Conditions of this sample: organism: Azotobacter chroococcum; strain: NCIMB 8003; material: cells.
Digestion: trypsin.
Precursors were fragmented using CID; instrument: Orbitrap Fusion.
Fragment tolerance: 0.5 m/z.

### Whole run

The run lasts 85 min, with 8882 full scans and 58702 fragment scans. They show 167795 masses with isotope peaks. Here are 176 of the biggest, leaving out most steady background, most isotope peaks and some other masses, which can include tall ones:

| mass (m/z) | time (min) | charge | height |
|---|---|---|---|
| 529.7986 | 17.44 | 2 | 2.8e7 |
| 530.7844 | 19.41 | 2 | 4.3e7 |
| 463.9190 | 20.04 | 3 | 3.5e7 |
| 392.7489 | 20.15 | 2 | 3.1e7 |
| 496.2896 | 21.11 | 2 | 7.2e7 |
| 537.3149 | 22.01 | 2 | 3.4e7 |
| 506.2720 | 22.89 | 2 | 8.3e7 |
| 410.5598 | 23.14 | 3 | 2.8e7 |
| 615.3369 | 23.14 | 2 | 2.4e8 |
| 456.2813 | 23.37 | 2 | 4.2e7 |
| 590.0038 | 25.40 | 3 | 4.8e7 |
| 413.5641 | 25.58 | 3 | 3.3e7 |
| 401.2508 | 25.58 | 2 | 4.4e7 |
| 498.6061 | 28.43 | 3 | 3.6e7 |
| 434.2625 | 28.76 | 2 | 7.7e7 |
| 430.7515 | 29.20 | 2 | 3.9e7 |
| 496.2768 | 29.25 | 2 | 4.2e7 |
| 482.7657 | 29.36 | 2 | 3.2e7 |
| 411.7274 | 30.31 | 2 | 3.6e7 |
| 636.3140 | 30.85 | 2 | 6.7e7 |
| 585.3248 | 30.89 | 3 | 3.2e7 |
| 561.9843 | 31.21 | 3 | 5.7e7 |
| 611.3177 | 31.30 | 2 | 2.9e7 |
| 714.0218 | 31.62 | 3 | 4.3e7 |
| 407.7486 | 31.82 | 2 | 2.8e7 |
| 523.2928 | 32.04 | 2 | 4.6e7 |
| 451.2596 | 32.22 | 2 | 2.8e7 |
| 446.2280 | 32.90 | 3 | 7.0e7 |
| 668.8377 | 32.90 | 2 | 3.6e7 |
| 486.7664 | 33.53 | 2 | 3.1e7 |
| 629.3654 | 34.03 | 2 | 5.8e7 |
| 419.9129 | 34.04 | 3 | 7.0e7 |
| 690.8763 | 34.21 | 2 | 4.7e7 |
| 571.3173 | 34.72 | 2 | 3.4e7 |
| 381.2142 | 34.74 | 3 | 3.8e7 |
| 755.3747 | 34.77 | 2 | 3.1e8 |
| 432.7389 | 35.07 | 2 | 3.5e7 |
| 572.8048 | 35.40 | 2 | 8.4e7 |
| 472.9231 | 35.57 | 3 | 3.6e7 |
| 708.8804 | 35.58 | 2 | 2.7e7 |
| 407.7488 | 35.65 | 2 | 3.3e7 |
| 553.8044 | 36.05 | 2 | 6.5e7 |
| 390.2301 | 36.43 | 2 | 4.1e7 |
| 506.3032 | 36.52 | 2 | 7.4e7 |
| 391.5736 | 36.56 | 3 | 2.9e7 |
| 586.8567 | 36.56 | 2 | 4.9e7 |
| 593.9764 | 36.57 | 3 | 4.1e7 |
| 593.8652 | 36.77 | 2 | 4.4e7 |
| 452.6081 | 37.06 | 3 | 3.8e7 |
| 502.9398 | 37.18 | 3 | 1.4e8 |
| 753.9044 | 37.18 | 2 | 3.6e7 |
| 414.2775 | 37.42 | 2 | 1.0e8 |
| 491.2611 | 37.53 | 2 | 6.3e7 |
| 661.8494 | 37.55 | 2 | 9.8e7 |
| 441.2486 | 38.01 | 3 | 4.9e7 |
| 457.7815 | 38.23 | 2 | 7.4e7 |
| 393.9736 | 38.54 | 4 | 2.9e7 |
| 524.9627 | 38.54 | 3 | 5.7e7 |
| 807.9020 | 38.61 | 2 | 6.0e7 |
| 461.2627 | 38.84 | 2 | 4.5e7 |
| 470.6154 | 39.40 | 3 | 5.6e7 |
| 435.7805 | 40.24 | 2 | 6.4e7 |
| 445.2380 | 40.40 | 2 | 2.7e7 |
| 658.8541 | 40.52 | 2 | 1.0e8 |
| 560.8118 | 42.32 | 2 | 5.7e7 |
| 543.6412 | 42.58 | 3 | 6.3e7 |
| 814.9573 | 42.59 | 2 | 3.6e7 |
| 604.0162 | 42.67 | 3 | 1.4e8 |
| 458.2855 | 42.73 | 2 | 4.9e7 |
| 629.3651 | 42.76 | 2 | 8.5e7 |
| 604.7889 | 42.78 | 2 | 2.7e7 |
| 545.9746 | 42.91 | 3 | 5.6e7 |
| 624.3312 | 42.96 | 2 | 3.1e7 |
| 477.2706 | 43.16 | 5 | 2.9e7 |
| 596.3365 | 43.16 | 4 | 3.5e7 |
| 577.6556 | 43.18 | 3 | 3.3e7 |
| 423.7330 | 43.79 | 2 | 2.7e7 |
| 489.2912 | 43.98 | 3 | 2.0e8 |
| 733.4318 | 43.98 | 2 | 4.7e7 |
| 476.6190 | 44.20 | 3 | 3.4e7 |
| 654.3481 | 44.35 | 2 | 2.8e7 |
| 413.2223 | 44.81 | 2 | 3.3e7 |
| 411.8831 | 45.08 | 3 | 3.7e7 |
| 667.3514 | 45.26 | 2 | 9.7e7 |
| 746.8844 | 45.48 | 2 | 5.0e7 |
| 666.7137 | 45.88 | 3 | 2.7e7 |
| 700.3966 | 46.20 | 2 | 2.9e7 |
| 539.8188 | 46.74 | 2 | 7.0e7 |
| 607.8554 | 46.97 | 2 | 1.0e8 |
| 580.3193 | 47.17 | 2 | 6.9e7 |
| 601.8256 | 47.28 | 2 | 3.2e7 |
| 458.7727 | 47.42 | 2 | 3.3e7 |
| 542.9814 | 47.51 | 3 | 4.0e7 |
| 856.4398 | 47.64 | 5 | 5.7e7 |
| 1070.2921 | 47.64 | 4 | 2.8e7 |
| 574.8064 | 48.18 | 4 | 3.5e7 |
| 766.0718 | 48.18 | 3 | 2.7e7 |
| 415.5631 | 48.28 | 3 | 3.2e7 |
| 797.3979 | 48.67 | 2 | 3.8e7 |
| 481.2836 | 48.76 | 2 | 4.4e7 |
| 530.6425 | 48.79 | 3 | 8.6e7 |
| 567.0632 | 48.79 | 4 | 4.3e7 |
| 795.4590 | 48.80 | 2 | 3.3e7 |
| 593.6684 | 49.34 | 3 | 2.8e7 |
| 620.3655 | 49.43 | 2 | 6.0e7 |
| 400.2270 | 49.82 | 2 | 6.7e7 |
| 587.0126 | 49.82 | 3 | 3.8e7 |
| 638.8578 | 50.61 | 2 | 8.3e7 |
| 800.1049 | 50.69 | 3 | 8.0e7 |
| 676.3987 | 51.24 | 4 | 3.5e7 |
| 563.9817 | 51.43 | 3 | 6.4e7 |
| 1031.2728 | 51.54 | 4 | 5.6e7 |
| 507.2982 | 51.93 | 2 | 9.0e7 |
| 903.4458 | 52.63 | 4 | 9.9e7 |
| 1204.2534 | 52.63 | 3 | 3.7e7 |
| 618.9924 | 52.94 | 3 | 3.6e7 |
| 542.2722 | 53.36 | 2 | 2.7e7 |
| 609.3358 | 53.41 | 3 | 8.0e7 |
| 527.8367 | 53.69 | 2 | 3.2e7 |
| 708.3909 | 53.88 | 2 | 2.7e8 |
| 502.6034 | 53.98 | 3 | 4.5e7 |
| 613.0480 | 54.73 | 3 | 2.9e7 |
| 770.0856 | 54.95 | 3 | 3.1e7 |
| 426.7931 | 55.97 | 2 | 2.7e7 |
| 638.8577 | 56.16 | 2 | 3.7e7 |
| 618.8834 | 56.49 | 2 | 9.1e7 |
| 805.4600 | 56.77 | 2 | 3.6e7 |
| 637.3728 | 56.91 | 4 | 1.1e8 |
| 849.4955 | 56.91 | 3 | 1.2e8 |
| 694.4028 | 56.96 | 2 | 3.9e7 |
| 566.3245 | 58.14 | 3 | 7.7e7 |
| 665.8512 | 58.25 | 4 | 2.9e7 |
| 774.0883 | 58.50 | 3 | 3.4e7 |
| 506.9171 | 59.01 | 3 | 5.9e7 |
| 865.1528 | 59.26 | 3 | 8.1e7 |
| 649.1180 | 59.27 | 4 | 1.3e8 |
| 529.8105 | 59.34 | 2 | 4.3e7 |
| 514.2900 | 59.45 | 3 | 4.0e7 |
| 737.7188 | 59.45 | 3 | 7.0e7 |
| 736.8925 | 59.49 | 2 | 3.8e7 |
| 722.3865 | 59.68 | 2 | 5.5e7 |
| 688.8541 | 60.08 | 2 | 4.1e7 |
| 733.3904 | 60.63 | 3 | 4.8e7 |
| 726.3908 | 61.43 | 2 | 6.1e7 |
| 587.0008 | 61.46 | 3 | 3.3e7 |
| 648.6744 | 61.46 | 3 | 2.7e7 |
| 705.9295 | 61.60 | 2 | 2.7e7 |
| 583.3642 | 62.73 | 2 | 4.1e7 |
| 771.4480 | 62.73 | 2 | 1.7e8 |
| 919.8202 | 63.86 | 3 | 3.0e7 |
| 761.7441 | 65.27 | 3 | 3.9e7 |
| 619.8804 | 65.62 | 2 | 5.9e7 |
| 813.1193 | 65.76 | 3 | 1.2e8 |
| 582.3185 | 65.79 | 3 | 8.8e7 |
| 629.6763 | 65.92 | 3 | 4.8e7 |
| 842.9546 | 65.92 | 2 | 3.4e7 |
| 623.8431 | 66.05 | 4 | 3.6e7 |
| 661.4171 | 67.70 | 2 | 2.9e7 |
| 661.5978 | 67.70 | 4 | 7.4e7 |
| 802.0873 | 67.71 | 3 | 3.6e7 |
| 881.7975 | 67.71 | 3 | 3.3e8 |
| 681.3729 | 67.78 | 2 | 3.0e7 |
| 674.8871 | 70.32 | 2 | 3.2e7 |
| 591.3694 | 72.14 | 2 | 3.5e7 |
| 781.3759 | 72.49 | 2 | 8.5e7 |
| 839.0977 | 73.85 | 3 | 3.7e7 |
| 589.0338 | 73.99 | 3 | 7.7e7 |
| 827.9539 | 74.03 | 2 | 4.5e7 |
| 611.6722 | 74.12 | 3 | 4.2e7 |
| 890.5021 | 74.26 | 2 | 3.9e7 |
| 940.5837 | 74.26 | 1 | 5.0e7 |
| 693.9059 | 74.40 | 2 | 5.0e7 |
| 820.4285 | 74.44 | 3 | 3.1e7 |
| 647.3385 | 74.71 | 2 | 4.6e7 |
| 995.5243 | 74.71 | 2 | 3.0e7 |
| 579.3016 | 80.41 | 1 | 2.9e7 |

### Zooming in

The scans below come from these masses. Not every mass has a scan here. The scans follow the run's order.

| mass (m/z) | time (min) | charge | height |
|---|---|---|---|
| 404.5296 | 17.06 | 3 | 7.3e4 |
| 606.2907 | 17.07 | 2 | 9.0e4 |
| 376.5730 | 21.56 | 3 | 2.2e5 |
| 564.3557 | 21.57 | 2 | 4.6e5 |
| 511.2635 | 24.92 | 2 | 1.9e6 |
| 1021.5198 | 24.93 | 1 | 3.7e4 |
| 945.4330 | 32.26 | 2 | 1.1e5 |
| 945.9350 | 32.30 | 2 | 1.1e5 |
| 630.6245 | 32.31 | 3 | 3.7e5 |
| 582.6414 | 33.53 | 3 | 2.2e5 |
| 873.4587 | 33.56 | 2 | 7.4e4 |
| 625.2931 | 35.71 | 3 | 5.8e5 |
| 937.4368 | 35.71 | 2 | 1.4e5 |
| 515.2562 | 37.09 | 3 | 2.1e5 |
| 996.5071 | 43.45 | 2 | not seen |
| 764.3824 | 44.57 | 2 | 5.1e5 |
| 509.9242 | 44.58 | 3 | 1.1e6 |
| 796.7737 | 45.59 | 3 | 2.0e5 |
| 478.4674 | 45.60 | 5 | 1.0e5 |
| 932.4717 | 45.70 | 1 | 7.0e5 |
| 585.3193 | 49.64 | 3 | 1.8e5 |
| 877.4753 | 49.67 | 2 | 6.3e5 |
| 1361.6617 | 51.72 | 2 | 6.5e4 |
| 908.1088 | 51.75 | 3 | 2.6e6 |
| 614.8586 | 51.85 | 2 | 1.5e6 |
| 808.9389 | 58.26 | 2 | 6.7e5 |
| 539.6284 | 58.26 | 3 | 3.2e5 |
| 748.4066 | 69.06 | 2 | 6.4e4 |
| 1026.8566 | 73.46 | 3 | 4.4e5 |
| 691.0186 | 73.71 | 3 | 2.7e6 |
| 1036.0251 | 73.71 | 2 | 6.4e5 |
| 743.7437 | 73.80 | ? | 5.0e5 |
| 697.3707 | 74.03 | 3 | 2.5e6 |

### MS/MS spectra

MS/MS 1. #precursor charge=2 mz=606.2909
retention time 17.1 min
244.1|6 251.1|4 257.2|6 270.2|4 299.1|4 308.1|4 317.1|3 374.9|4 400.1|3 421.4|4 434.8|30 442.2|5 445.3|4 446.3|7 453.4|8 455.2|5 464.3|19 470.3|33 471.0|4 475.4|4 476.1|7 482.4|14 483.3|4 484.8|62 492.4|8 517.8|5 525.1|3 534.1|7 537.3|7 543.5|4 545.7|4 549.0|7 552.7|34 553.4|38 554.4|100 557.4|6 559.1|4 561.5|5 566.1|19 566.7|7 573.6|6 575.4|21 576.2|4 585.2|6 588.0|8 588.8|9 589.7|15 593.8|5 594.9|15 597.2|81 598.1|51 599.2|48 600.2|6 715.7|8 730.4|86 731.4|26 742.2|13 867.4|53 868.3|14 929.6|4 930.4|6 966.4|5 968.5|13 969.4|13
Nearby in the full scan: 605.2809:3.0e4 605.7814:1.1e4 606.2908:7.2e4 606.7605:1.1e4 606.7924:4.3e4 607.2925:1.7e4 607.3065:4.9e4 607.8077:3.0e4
Suggested sequence: SGVTHMESHAR
ID confidence: 99%
Matched peaks: 244.1: b3, 464.3: b5-18, 470.3: y4, 482.4: b5, 483.3: b5 M+1, 484.8: y8^2, 597.2: prec-18^2, 730.4: y6, 731.4: y6 M+1, 742.2: b7, 867.4: y7, 868.3: y7 M+1, 966.4: b9, 968.5: y8

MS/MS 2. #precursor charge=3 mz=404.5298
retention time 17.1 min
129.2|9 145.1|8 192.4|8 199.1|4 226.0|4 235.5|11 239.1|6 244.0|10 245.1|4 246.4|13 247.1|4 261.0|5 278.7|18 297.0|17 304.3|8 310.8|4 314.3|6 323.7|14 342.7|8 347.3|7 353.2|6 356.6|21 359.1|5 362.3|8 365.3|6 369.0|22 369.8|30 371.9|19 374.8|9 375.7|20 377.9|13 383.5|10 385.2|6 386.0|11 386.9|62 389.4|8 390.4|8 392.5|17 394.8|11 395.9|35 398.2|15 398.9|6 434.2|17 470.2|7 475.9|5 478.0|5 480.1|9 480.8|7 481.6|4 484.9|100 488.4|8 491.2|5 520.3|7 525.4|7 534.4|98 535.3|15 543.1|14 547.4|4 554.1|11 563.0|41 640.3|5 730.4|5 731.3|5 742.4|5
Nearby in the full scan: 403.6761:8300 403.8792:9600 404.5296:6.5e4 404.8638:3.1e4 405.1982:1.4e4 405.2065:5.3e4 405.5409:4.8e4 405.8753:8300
The same neutral mass as scan 1, at another charge and at about the same time. Recurring here: scan 1's b3, b7, y4, y6 and y8^2.
Suggested sequence: SGVTHMESHAR
ID confidence: 99%
Matched peaks: 145.1: b2, 244.0: b3, 246.4: y2, 323.7: y8^3, 356.6: y9^3 or y6-18^2, 365.3: y3-18, 371.9: b7^2, 375.7: y10^3, 434.2: y7^2, 470.2: y4, 484.9: y8^2, 534.4: y9^2, 563.0: y10^2, 730.4: y6, 742.4: b7

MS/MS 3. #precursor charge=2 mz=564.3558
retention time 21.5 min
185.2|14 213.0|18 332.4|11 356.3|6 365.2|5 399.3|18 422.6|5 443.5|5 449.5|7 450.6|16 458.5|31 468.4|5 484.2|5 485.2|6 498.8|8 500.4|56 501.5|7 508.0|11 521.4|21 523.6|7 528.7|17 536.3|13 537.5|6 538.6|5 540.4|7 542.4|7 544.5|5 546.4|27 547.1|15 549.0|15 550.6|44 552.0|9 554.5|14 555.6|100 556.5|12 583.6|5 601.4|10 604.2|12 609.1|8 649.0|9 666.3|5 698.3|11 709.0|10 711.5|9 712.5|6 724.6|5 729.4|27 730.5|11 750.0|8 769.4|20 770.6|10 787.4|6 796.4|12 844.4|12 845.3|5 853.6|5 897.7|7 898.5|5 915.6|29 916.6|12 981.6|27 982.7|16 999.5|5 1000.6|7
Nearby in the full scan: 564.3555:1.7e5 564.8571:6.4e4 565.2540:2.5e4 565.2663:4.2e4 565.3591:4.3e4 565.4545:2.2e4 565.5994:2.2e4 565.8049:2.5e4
Suggested sequence: LVADQIRGKK
ID confidence: 99%
Matched peaks: 185.2: a2, 213.0: b2, 332.4: y3, 365.2: y6^2, 399.3: b4, 458.5: y8^2, 508.0: y9^2, 555.6: prec-18^2, 601.4: y5, 729.4: y6, 730.5: y6 M+1, 796.4: b7, 844.4: y7, 845.3: y7 M+1, 853.6: b8, 915.6: y8, 916.6: y8 M+1, 981.6: b9, 982.7: b9 M+1

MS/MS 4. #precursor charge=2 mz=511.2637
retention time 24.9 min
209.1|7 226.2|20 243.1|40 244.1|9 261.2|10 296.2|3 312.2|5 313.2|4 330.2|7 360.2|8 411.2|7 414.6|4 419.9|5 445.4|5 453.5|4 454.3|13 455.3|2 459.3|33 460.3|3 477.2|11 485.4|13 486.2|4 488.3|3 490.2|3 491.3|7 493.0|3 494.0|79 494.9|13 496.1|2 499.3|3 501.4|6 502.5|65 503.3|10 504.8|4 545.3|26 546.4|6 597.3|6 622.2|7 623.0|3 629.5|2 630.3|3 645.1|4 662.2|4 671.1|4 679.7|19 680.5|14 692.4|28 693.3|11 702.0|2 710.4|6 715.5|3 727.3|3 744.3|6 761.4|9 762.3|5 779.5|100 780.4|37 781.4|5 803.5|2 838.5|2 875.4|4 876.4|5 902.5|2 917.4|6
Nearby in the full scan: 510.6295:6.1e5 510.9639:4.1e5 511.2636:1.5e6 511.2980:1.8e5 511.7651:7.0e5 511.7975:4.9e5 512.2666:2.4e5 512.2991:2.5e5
Suggested sequence: NQSFGQVNK
ID confidence: 99%
Matched peaks: 226.2: b2-17, 243.1: b2, 261.2: y2, 312.2: b3-18, 330.2: b3, 360.2: y3, 454.3: y8^2, 459.3: b4-18, 477.2: b4, 488.3: y4, 502.5: prec-18^2, 545.3: y5, 546.4: y5 M+1, 662.2: b6, 692.4: y6, 693.3: y6 M+1, 744.3: b7-17, 761.4: b7, 762.3: b7 M+1, 779.5: y7, 780.4: y7 M+1, 875.4: b8

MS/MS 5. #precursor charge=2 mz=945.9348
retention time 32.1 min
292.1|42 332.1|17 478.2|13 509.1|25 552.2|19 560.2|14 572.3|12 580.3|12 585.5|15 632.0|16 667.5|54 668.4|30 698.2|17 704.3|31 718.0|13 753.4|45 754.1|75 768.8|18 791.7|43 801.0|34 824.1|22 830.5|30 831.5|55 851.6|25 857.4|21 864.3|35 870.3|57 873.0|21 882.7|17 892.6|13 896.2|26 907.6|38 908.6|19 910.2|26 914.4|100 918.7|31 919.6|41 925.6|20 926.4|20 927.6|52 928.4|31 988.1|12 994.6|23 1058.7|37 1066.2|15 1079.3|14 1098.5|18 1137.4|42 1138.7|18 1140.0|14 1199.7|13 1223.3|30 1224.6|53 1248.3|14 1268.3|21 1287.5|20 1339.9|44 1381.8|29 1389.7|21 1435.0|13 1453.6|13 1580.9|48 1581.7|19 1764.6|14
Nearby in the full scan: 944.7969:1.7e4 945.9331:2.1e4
Suggested sequence: GHNEADEPSGTQPLM[Oxidation]YK isolated at M+1
ID confidence: 65%
Matched peaks: 292.1: b3-17 or y2-18, 509.1: b5, 667.5: y5, 668.4: y5 M+1, 753.4: b7, 791.7: y14^2, 994.6: b10, 1137.4: y10, 1223.3: b12, 1381.8: y12, 1580.9: b15

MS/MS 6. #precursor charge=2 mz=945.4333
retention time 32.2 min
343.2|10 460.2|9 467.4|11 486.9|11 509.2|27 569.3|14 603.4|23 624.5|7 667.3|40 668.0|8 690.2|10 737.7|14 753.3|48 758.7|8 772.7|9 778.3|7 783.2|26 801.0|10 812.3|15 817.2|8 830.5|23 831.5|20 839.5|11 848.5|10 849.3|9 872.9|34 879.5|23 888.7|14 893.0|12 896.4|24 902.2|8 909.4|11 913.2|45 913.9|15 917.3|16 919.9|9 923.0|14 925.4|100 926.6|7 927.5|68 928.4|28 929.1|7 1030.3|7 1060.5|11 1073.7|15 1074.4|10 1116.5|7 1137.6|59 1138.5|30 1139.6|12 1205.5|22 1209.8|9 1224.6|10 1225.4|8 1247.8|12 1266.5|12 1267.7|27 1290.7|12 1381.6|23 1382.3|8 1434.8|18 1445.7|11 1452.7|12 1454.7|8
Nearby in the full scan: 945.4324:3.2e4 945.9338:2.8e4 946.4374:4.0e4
Suggested sequence: GHNEADEPSGTQPLM[Oxidation]YK
ID confidence: 99%
Matched peaks: 509.2: b5, 569.3: y10^2, 667.3: y5, 753.3: b7, 778.3: y6-17, 848.5: y15^2, 872.9: b16^2, 896.4: y7, 909.4: a9, 1137.6: y10, 1138.5: y10 M+1, 1205.5: b12-18, 1266.5: y11, 1381.6: y12, 1452.7: y13

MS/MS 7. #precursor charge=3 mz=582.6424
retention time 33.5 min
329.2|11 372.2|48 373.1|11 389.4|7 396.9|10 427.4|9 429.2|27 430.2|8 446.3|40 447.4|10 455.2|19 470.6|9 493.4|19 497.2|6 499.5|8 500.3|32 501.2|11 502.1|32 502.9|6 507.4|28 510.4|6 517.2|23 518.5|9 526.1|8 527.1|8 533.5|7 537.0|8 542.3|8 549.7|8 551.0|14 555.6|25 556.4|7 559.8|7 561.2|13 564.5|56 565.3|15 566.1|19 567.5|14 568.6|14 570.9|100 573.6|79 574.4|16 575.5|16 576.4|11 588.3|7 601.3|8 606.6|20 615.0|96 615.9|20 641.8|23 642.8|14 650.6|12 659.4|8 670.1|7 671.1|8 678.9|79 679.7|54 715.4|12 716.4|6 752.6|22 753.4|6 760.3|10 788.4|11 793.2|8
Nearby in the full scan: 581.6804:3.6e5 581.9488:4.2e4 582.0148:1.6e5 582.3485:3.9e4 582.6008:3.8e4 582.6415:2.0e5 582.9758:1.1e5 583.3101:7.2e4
Suggested sequence: ELM[Oxidation]GATNPKEAAAGTIR
ID confidence: 99%
Matched peaks: 372.2: b3-18 or y3-17, 389.4: y3, 429.2: b4-18 or y4-17, 446.3: y4, 447.4: y4 M+1, 500.3: b5-18 or y5-17, 502.1: y15^3, 507.4: y10^2, 517.2: y5, 564.5: y11^2, 570.9: b11-18^2, 588.3: y6, 601.3: b6-18, 615.0: y12^2, 650.6: y13^2 or b13^2, 659.4: y7, 678.9: y14^2, 679.7: b14^2, 752.6: y15^2, 788.4: y8

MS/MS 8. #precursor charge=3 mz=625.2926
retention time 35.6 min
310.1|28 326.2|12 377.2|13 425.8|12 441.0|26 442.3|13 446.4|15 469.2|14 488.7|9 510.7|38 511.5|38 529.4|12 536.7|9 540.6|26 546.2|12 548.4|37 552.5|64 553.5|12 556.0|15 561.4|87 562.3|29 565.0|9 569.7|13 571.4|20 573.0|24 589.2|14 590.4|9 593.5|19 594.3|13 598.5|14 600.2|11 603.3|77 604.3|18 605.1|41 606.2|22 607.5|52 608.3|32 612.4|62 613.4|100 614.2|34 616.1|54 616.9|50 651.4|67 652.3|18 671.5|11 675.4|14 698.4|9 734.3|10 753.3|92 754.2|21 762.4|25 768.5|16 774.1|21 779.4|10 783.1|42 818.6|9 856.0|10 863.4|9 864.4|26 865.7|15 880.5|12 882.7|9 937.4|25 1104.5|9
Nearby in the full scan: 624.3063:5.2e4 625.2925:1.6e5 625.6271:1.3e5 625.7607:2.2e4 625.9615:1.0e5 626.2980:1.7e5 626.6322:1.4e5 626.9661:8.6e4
Against scan 6, this peptide measures about 16.00 Da lighter. Recurring here: that scan's b7. Shifted by that mass, divided by the ion's charge: that scan's b16^2 to 864.4, y5 to 651.4, y7 to 880.5, y10^2 to 561.4.
Suggested sequence: GHNEADEPSGTQPLMYK
ID confidence: 99%
Matched peaks: 310.1: y2, 326.2: y5^2, 377.2: b7^2, 425.8: b8^2, 441.0: y3 or y7^2, 469.2: b9^2 or y8^2, 548.4: b11^2, 561.4: y10^2, 603.3: b12-18^2, 612.4: b12^2, 651.4: y5, 652.3: y5 M+1, 753.3: b7, 754.2: b7 M+1, 762.4: y6-17, 779.4: y6, 783.1: b15^2, 863.4: y7-17, 864.4: b16^2, 880.5: y7, 937.4: y8 or b9

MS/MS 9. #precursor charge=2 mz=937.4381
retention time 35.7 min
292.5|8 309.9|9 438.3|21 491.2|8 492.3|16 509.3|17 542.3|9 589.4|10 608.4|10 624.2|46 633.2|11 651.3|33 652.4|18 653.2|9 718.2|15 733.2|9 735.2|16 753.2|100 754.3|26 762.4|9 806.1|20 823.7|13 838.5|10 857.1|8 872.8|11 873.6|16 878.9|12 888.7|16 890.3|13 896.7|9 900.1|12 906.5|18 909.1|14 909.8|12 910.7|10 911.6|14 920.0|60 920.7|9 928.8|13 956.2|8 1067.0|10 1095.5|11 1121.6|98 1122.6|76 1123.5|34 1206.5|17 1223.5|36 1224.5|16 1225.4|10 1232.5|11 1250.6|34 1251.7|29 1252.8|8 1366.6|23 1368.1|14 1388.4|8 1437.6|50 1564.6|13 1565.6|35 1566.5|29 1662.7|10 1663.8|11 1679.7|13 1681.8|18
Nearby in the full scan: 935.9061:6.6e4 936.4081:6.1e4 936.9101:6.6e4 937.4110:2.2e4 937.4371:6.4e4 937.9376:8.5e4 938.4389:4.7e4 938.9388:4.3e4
Against scan 6, this peptide measures about 15.99 Da lighter. Recurring here: that scan's b5 and b7. Moved by the same mass: scan 6's y5 to 651.3, y10 to 1121.6, y11 to 1250.6.
Suggested sequence: GHNEADEPSGTQPLMYK
ID confidence: 99%
Matched peaks: 491.2: b5-18, 492.3: b5-17, 509.3: b5, 624.2: b6, 633.2: y5-18, 651.3: y5, 652.4: y5 M+1, 735.2: b7-18, 753.2: b7, 754.3: b7 M+1, 762.4: y6-17, 909.1: y16^2, 1095.5: b11, 1121.6: y10, 1122.6: y10 M+1, 1206.5: b12-17, 1223.5: b12, 1224.5: b12 M+1, 1232.5: y11-18, 1250.6: y11, 1251.7: y11 M+1, 1564.6: b15, 1565.6: y14, 1566.5: y14 M+1, 1662.7: y15-17, 1663.8: y15-17 M+1, 1679.7: y15

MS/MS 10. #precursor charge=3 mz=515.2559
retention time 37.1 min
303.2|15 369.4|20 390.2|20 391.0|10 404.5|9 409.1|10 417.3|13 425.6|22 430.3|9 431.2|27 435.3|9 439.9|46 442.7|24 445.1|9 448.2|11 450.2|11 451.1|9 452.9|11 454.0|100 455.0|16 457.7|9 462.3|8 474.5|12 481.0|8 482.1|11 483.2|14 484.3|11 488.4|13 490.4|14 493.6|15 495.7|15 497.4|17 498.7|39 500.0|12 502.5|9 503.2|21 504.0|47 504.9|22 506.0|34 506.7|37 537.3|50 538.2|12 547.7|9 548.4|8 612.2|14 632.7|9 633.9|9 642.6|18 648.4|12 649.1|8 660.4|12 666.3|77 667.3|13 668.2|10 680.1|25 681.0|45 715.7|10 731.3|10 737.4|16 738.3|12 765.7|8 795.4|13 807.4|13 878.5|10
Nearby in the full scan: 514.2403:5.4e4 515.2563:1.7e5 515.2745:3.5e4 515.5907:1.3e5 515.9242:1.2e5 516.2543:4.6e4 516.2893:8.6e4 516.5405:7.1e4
Suggested sequence: LFRDQFAESM[Oxidation]QR
ID confidence: 99%
Matched peaks: 303.2: y2, 369.4: y6^2, 404.5: b6^2, 417.3: b3, 439.9: b7^2, 442.7: y7^2, 450.2: y3, 504.0: b8^2, 506.7: y8^2, 537.3: y4, 538.2: y4 M+1, 642.6: y10^2, 660.4: b5, 666.3: y5, 667.3: y5 M+1, 737.4: y6, 807.4: b6, 878.5: b7

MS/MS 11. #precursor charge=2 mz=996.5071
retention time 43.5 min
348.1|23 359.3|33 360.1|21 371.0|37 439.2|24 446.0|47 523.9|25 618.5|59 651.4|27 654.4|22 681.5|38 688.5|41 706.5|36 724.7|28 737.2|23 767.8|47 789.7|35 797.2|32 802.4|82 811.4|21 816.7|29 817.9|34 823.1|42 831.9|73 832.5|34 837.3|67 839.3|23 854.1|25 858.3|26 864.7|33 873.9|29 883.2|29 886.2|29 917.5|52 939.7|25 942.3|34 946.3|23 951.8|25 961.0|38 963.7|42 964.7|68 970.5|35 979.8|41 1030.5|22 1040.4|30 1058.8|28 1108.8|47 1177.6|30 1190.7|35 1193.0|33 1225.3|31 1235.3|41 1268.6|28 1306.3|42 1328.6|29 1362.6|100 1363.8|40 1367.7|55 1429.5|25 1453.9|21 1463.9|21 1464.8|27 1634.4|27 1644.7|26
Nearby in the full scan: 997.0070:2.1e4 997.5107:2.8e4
Suggested sequence: TLDQATGQFLDNNKSPSR
ID confidence: 99%
Matched peaks: 359.3: y3, 446.0: y4, 688.5: y6, 767.8: y14^2, 802.4: y7, 831.9: y15^2, 917.5: y8, 946.3: y17^2, 1030.5: y9, 1177.6: y10, 1190.7: b11, 1362.6: y12, 1463.9: y13, 1644.7: y15-18

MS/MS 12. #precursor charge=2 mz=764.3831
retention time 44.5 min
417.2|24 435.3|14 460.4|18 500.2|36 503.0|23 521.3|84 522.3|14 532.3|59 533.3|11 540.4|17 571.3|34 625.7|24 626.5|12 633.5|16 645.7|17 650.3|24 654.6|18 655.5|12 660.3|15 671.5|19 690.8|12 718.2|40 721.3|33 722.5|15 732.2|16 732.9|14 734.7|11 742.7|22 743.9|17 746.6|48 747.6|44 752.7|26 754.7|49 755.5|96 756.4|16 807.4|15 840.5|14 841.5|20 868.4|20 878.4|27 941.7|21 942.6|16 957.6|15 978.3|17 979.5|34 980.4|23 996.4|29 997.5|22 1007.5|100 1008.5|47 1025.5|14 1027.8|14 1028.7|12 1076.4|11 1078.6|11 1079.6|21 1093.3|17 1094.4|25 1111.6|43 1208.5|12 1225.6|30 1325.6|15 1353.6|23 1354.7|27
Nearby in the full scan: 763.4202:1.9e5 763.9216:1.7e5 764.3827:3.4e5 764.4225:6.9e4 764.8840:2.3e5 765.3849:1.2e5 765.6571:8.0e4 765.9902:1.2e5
Compared with scan 10, the neutral mass is about 15.99 Da lighter. The peaks in common include that scan's b3, b5, b6 and b7. Shifted by that mass: that scan's y4 to 521.3, y5 to 650.3, y6 to 721.3.
Suggested sequence: LFRDQFAESMQR
ID confidence: 99%
Matched peaks: 417.2: b3, 521.3: y4, 522.3: y4 M+1, 532.3: b4, 533.3: b4 M+1, 650.3: y5, 660.3: b5, 721.3: y6, 722.5: y6 M+1, 755.5: prec-18^2, 807.4: b6, 868.4: y7, 878.4: b7, 996.4: y8, 997.5: y8 M+1, 1007.5: b8, 1008.5: b8 M+1, 1094.4: b9 or y9-17, 1111.6: y9, 1208.5: b10-17, 1225.6: b10, 1353.6: b11

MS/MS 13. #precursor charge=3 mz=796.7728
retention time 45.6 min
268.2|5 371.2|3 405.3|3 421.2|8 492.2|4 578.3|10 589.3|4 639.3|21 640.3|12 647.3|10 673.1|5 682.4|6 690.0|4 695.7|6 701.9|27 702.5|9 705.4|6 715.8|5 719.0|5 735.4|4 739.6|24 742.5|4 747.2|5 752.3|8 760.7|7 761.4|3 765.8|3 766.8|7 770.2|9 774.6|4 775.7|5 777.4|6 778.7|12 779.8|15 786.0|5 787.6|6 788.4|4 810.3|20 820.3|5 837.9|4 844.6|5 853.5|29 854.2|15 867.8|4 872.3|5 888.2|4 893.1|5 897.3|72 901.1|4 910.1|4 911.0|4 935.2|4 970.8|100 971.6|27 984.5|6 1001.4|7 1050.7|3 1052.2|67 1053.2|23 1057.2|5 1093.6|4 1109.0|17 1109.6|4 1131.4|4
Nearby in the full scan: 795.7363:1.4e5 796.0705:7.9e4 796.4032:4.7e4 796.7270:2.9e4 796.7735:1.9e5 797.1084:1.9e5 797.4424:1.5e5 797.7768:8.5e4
Suggested sequence: ATIYFSSPLMPHNKKVEAVAGK
ID confidence: 99%
Matched peaks: 268.2: b3-18, 421.2: a4 or y12-17^3, 578.3: b5-18, 639.3: y12^2, 701.9: y19^3, 739.6: y20^3, 761.4: y14^2, 770.2: b7, 810.3: y15^2, 853.5: y16^2, 897.3: y17^2, 970.8: y18^2, 1052.2: y19^2, 1109.0: y20^2

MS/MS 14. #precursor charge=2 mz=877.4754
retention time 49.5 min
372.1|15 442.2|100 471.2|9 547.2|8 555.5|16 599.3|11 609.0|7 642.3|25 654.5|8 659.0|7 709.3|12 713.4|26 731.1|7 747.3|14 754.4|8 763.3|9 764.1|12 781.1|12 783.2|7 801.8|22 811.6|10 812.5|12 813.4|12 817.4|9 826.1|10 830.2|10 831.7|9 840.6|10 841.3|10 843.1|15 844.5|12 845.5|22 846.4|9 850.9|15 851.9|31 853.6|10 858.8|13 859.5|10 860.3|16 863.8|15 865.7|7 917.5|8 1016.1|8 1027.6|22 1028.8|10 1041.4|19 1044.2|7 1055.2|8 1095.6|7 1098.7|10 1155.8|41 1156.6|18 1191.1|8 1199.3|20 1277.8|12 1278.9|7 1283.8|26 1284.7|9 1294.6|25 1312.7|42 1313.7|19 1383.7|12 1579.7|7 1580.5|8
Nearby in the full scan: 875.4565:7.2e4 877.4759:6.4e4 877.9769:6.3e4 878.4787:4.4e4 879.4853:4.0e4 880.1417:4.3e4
Suggested sequence: NEQVGAGASQVASLPAVR
ID confidence: 99%
Matched peaks: 372.1: b3, 442.2: y4, 471.2: b4, 555.5: y5, 599.3: b6, 642.3: y6, 709.3: b8-18, 713.4: y7, 812.5: y8, 1027.6: y10, 1028.8: y10 M+1, 1041.4: b11, 1095.6: b12-17, 1098.7: y11, 1155.8: y12, 1283.8: y14, 1284.7: y14 M+1, 1294.6: b14-18, 1312.7: b14, 1313.7: b14 M+1, 1579.7: b17, 1580.5: b17 M+1

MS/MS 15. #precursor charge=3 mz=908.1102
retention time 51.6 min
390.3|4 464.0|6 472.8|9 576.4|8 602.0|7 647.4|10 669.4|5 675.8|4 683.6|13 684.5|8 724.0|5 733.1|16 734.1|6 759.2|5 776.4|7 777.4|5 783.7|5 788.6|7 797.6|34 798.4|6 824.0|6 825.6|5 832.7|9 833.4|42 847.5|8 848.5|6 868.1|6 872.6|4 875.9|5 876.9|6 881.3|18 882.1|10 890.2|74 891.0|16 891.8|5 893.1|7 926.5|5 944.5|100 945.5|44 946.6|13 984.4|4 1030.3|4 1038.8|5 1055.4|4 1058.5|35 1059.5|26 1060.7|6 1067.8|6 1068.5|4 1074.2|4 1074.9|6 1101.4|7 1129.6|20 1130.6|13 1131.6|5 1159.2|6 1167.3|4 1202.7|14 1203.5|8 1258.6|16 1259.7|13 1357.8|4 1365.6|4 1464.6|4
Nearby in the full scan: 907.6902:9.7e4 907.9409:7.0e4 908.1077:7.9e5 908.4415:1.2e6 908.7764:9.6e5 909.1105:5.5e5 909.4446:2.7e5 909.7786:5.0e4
Suggested sequence: YGENPHQSAAFYVEANPAEASVATAK
ID confidence: 99%
Matched peaks: 390.3: y4, 472.8: y10^2, 576.4: y6, 647.4: y7, 683.6: b12^2, 733.1: b13^2, 776.4: y8, 797.6: b14^2, 832.7: b15^2, 847.5: y9, 881.3: b16-18^2 or b16-17^2, 890.2: b16^2, 926.5: y10-18, 944.5: y10, 945.5: y10 M+1, 984.4: b9, 1055.4: b10, 1058.5: y11, 1059.5: y11 M+1, 1074.2: b20^2, 1129.6: y12, 1130.6: y12 M+1, 1202.7: b23^2 or b11, 1258.6: y13, 1259.7: y13 M+1, 1357.8: y14, 1365.6: b12, 1464.6: b13

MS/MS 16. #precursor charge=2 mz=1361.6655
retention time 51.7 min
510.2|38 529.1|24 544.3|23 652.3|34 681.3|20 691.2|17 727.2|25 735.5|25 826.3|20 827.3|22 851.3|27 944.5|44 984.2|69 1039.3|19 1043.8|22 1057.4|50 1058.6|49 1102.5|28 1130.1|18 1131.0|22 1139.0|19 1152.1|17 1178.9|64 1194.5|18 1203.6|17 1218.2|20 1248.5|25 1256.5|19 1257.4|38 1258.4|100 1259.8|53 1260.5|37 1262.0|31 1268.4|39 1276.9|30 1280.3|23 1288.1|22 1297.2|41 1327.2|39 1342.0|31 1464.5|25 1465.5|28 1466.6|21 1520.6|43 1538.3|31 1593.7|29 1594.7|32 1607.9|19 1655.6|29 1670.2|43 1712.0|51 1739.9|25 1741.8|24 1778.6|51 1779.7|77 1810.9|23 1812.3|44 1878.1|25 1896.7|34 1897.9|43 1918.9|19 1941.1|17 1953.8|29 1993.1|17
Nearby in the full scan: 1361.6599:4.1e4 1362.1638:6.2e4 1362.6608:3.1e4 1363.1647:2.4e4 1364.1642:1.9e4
Same neutral mass as scan 15, at another charge and at about the same time. The peaks in common include that scan's b9, b13, y10 and y13.
Suggested sequence: YGENPHQSAAFYVEANPAEASVATAK
ID confidence: 90%
Matched peaks: 681.3: b6-17, 826.3: b7, 944.5: y10, 984.2: b9, 1130.1: y22^2, 1258.4: y13, 1280.3: y25^2, 1464.5: b13, 1465.5: b13 M+1, 1520.6: y15, 1593.7: b14, 1594.7: b14 M+1, 1778.6: b16, 1896.7: y19

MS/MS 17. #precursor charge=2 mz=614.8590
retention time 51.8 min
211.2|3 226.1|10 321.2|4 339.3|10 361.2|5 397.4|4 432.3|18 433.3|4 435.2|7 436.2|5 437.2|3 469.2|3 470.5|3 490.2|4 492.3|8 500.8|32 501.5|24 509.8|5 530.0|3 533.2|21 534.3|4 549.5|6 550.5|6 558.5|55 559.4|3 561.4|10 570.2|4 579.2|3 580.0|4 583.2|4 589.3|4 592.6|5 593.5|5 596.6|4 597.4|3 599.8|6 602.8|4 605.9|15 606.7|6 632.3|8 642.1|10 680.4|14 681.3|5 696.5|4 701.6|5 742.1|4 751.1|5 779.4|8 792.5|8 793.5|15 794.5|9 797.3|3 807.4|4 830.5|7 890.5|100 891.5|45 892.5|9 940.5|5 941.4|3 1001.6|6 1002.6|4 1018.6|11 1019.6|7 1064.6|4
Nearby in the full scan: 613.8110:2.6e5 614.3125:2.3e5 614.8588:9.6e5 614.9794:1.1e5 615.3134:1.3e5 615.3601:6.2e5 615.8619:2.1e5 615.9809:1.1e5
Suggested sequence: LPQPIFTPSTK
ID confidence: 99%
Matched peaks: 211.2: b2, 321.2: b3-18, 339.3: b3, 397.4: y7^2, 432.3: y4, 433.3: y4 M+1, 500.8: y9-18^2, 509.8: y9^2, 549.5: b5, 558.5: y10^2, 605.9: prec-18^2, 680.4: y6, 681.3: y6 M+1, 696.5: b6, 793.5: y7, 794.5: y7 M+1, 890.5: y8, 891.5: y8 M+1, 1001.6: y9-17, 1002.6: y9-17 M+1, 1018.6: y9, 1019.6: y9 M+1, 1064.6: b10-18

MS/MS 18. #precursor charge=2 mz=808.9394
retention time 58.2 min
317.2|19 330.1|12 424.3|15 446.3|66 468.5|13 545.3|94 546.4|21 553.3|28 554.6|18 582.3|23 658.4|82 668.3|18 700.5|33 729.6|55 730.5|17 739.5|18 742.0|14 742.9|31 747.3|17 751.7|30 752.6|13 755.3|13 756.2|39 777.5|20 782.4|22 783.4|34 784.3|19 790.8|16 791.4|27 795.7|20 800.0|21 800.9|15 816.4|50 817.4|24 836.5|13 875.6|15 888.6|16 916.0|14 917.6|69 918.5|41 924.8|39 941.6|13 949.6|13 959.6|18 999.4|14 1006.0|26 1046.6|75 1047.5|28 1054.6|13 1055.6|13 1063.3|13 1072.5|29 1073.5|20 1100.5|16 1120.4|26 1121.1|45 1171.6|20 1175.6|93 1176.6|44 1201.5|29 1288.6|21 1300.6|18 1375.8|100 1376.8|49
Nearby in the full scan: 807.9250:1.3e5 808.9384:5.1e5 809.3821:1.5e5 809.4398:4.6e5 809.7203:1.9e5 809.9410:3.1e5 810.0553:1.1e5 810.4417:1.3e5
Suggested sequence: LQSLEETSAIVEAAR
ID confidence: 99%
Matched peaks: 317.2: y3, 424.3: b4-18, 446.3: y4, 545.3: y5, 546.4: y5 M+1, 553.3: b5-18, 658.4: y6, 700.5: b6, 729.6: y7, 730.5: y7 M+1, 783.4: b7-18, 784.3: b7-18 M+1, 800.0: prec-18^2, 816.4: y8, 817.4: y8 M+1, 917.6: y9, 918.5: y9 M+1, 941.6: b9-18, 959.6: b9, 1046.6: y10, 1047.5: y10 M+1, 1054.6: b10-18, 1072.5: b10, 1073.5: b10 M+1, 1171.6: b11, 1175.6: y11, 1176.6: y11 M+1, 1288.6: y12, 1300.6: b12, 1375.8: y13, 1376.8: y13 M+1

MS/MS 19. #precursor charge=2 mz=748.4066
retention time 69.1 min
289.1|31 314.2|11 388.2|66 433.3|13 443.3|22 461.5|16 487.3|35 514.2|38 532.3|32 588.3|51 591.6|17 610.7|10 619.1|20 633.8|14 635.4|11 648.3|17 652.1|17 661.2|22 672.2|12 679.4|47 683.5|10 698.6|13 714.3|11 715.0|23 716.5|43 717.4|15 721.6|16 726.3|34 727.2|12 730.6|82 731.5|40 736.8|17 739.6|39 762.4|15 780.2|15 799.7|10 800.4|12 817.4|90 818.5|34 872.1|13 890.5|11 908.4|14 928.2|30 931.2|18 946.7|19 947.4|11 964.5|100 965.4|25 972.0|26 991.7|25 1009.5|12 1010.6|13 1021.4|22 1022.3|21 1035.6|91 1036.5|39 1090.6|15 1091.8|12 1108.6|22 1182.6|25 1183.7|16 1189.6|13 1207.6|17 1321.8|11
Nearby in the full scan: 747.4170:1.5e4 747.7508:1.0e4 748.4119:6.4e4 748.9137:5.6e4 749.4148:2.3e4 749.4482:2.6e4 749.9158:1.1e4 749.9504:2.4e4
Suggested sequence: EALFAFTQTVVNR
ID confidence: 99%
Matched peaks: 289.1: y2, 314.2: b3, 388.2: y3, 433.3: a4, 443.3: b4-18, 487.3: y4, 514.2: b5-18, 532.3: b5, 588.3: y5, 648.3: y11^2, 679.4: b6, 716.5: y6, 717.4: y6 M+1, 739.6: prec-18^2, 762.4: b7-18, 800.4: y7-17, 817.4: y7, 818.5: y7 M+1, 890.5: b8-18, 908.4: b8, 964.5: y8, 965.4: y8 M+1, 1009.5: b9, 1035.6: y9, 1036.5: y9 M+1, 1090.6: b10-18, 1091.8: b10-18 M+1, 1108.6: b10, 1182.6: y10, 1183.7: y10 M+1, 1189.6: b11-18, 1207.6: b11, 1321.8: b12

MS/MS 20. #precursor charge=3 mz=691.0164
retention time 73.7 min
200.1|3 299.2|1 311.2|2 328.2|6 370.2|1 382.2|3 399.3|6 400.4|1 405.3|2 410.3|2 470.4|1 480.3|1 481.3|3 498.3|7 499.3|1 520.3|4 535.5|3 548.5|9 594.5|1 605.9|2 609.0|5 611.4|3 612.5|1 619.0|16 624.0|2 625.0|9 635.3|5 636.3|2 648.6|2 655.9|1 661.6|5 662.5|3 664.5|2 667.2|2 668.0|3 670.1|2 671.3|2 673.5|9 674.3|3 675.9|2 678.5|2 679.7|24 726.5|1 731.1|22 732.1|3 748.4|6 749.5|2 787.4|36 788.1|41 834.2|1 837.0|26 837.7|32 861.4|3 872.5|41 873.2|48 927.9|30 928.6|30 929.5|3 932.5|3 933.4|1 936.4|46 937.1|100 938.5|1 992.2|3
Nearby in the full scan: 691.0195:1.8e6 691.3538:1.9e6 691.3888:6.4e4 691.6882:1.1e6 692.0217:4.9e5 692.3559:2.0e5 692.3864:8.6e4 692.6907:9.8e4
Suggested sequence: AQQAVIDEFHALLDDTER
ID confidence: 99%
Matched peaks: 200.1: b2, 311.2: b3-17, 328.2: b3, 382.2: b4-17, 399.3: b4, 400.4: b4 M+1, 405.3: y3, 481.3: b5-17, 498.3: b5, 499.3: b5 M+1, 520.3: y4, 535.5: y9^2, 609.0: y10^2, 611.4: b6, 612.5: b6 M+1, 619.0: y16-18^3 or y16-17^3, 625.0: y16^3, 635.3: y5, 636.3: y5 M+1, 664.5: y11-18^2, 673.5: y11^2, 731.1: y12^2, 748.4: y6, 749.5: y6 M+1, 787.4: y13^2, 837.0: y14^2, 861.4: y7, 872.5: y15^2, 932.5: y8, 933.4: y8 M+1, 936.4: y16^2

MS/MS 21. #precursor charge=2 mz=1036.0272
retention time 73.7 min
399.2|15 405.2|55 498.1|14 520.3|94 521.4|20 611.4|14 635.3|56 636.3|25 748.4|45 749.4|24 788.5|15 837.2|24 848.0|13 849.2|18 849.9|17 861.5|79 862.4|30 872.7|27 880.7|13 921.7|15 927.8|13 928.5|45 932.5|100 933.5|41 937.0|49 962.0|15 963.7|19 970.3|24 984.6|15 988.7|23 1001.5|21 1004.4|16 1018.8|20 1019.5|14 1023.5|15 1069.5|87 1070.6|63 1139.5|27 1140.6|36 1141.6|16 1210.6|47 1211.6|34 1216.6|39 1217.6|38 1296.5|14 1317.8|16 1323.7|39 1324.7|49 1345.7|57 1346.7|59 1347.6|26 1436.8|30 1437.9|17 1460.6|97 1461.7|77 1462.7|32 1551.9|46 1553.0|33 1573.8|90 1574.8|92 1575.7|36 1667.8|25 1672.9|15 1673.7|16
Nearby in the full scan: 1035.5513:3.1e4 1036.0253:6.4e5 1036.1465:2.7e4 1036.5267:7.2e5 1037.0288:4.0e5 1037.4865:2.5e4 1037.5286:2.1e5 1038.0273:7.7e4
The same neutral mass as scan 20, in a different charge state and at about the same time. The peaks in common include that scan's y3, y4, y5, y6, y7, y8, y14^2 and y15^2.
Suggested sequence: AQQAVIDEFHALLDDTER
ID confidence: 99%
Matched peaks: 399.2: b4, 405.2: y3, 520.3: y4, 521.4: y4 M+1, 611.4: b6, 635.3: y5, 636.3: y5 M+1, 748.4: y6, 749.4: y6 M+1, 837.2: y14^2, 861.5: y7, 862.4: y7 M+1, 872.7: y15^2, 932.5: y8, 933.5: y8 M+1, 1069.5: y9, 1070.6: y9 M+1, 1139.5: b10, 1210.6: b11, 1211.6: b11 M+1, 1216.6: y10, 1323.7: b12, 1345.7: y11, 1346.7: y11 M+1, 1436.8: b13, 1437.9: b13 M+1, 1460.6: y12, 1461.7: y12 M+1, 1551.9: b14, 1553.0: b14 M+1, 1573.8: y13, 1574.8: y13 M+1, 1672.9: y14, 1673.7: y14 M+1

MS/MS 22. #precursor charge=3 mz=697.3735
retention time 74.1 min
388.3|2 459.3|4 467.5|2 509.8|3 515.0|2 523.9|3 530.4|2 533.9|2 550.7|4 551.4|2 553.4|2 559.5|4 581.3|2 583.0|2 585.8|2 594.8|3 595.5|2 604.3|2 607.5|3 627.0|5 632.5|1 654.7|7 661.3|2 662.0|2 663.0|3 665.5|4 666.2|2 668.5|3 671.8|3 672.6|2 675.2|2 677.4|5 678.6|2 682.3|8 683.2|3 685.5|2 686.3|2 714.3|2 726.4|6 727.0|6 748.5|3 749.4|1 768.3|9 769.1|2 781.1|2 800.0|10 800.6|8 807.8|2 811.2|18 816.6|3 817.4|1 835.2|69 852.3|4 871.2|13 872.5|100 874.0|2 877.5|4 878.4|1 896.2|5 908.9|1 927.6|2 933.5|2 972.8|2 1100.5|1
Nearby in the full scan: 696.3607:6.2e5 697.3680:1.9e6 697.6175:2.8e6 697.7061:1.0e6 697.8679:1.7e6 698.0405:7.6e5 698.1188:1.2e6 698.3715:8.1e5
Suggested sequence: EQRLSDEELIEAFAALQK
ID confidence: 90%
Matched peaks: 459.3: y4, 530.4: y5, 607.5: b10^2, 671.8: b11^2, 677.4: y6, 678.6: y6 M+1, 748.5: y7, 749.4: y7 M+1, 816.6: b14^2, 877.5: y8, 878.4: y8 M+1

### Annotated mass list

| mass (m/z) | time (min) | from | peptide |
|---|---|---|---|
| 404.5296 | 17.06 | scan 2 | SGVTHMESHAR |
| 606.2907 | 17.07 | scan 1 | SGVTHMESHAR |
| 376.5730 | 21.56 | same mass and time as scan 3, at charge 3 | LVADQIRGKK |
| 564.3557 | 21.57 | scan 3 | LVADQIRGKK |
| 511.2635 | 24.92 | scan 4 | NQSFGQVNK |
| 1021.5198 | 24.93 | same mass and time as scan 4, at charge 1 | NQSFGQVNK |
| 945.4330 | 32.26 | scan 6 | GHNEADEPSGTQPLM[Oxidation]YK |
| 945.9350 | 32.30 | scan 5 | GHNEADEPSGTQPLM[Oxidation]YK isolated at M+1 (uncertain) |
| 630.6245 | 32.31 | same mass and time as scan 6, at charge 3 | GHNEADEPSGTQPLM[Oxidation]YK |
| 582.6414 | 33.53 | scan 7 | ELM[Oxidation]GATNPKEAAAGTIR |
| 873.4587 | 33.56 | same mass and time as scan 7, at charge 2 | ELM[Oxidation]GATNPKEAAAGTIR |
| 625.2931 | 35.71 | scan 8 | GHNEADEPSGTQPLMYK |
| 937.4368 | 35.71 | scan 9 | GHNEADEPSGTQPLMYK |
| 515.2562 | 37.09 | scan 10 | LFRDQFAESM[Oxidation]QR |
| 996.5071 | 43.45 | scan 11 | TLDQATGQFLDNNKSPSR |
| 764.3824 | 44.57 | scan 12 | LFRDQFAESMQR |
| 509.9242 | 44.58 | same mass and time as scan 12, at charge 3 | LFRDQFAESMQR |
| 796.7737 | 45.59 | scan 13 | ATIYFSSPLMPHNKKVEAVAGK |
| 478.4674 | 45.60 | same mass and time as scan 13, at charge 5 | ATIYFSSPLMPHNKKVEAVAGK |
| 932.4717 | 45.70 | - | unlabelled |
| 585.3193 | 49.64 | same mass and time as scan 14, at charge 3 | NEQVGAGASQVASLPAVR |
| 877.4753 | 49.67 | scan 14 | NEQVGAGASQVASLPAVR |
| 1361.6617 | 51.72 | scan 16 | YGENPHQSAAFYVEANPAEASVATAK |
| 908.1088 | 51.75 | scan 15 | YGENPHQSAAFYVEANPAEASVATAK |
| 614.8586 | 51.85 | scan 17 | LPQPIFTPSTK |
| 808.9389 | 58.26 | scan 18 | LQSLEETSAIVEAAR |
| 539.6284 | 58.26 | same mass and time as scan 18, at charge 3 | LQSLEETSAIVEAAR |
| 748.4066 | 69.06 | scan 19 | EALFAFTQTVVNR |
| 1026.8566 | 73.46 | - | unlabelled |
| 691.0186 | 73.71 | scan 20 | AQQAVIDEFHALLDDTER |
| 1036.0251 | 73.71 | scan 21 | AQQAVIDEFHALLDDTER |
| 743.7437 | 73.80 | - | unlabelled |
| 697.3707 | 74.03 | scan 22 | EQRLSDEELIEAFAALQK |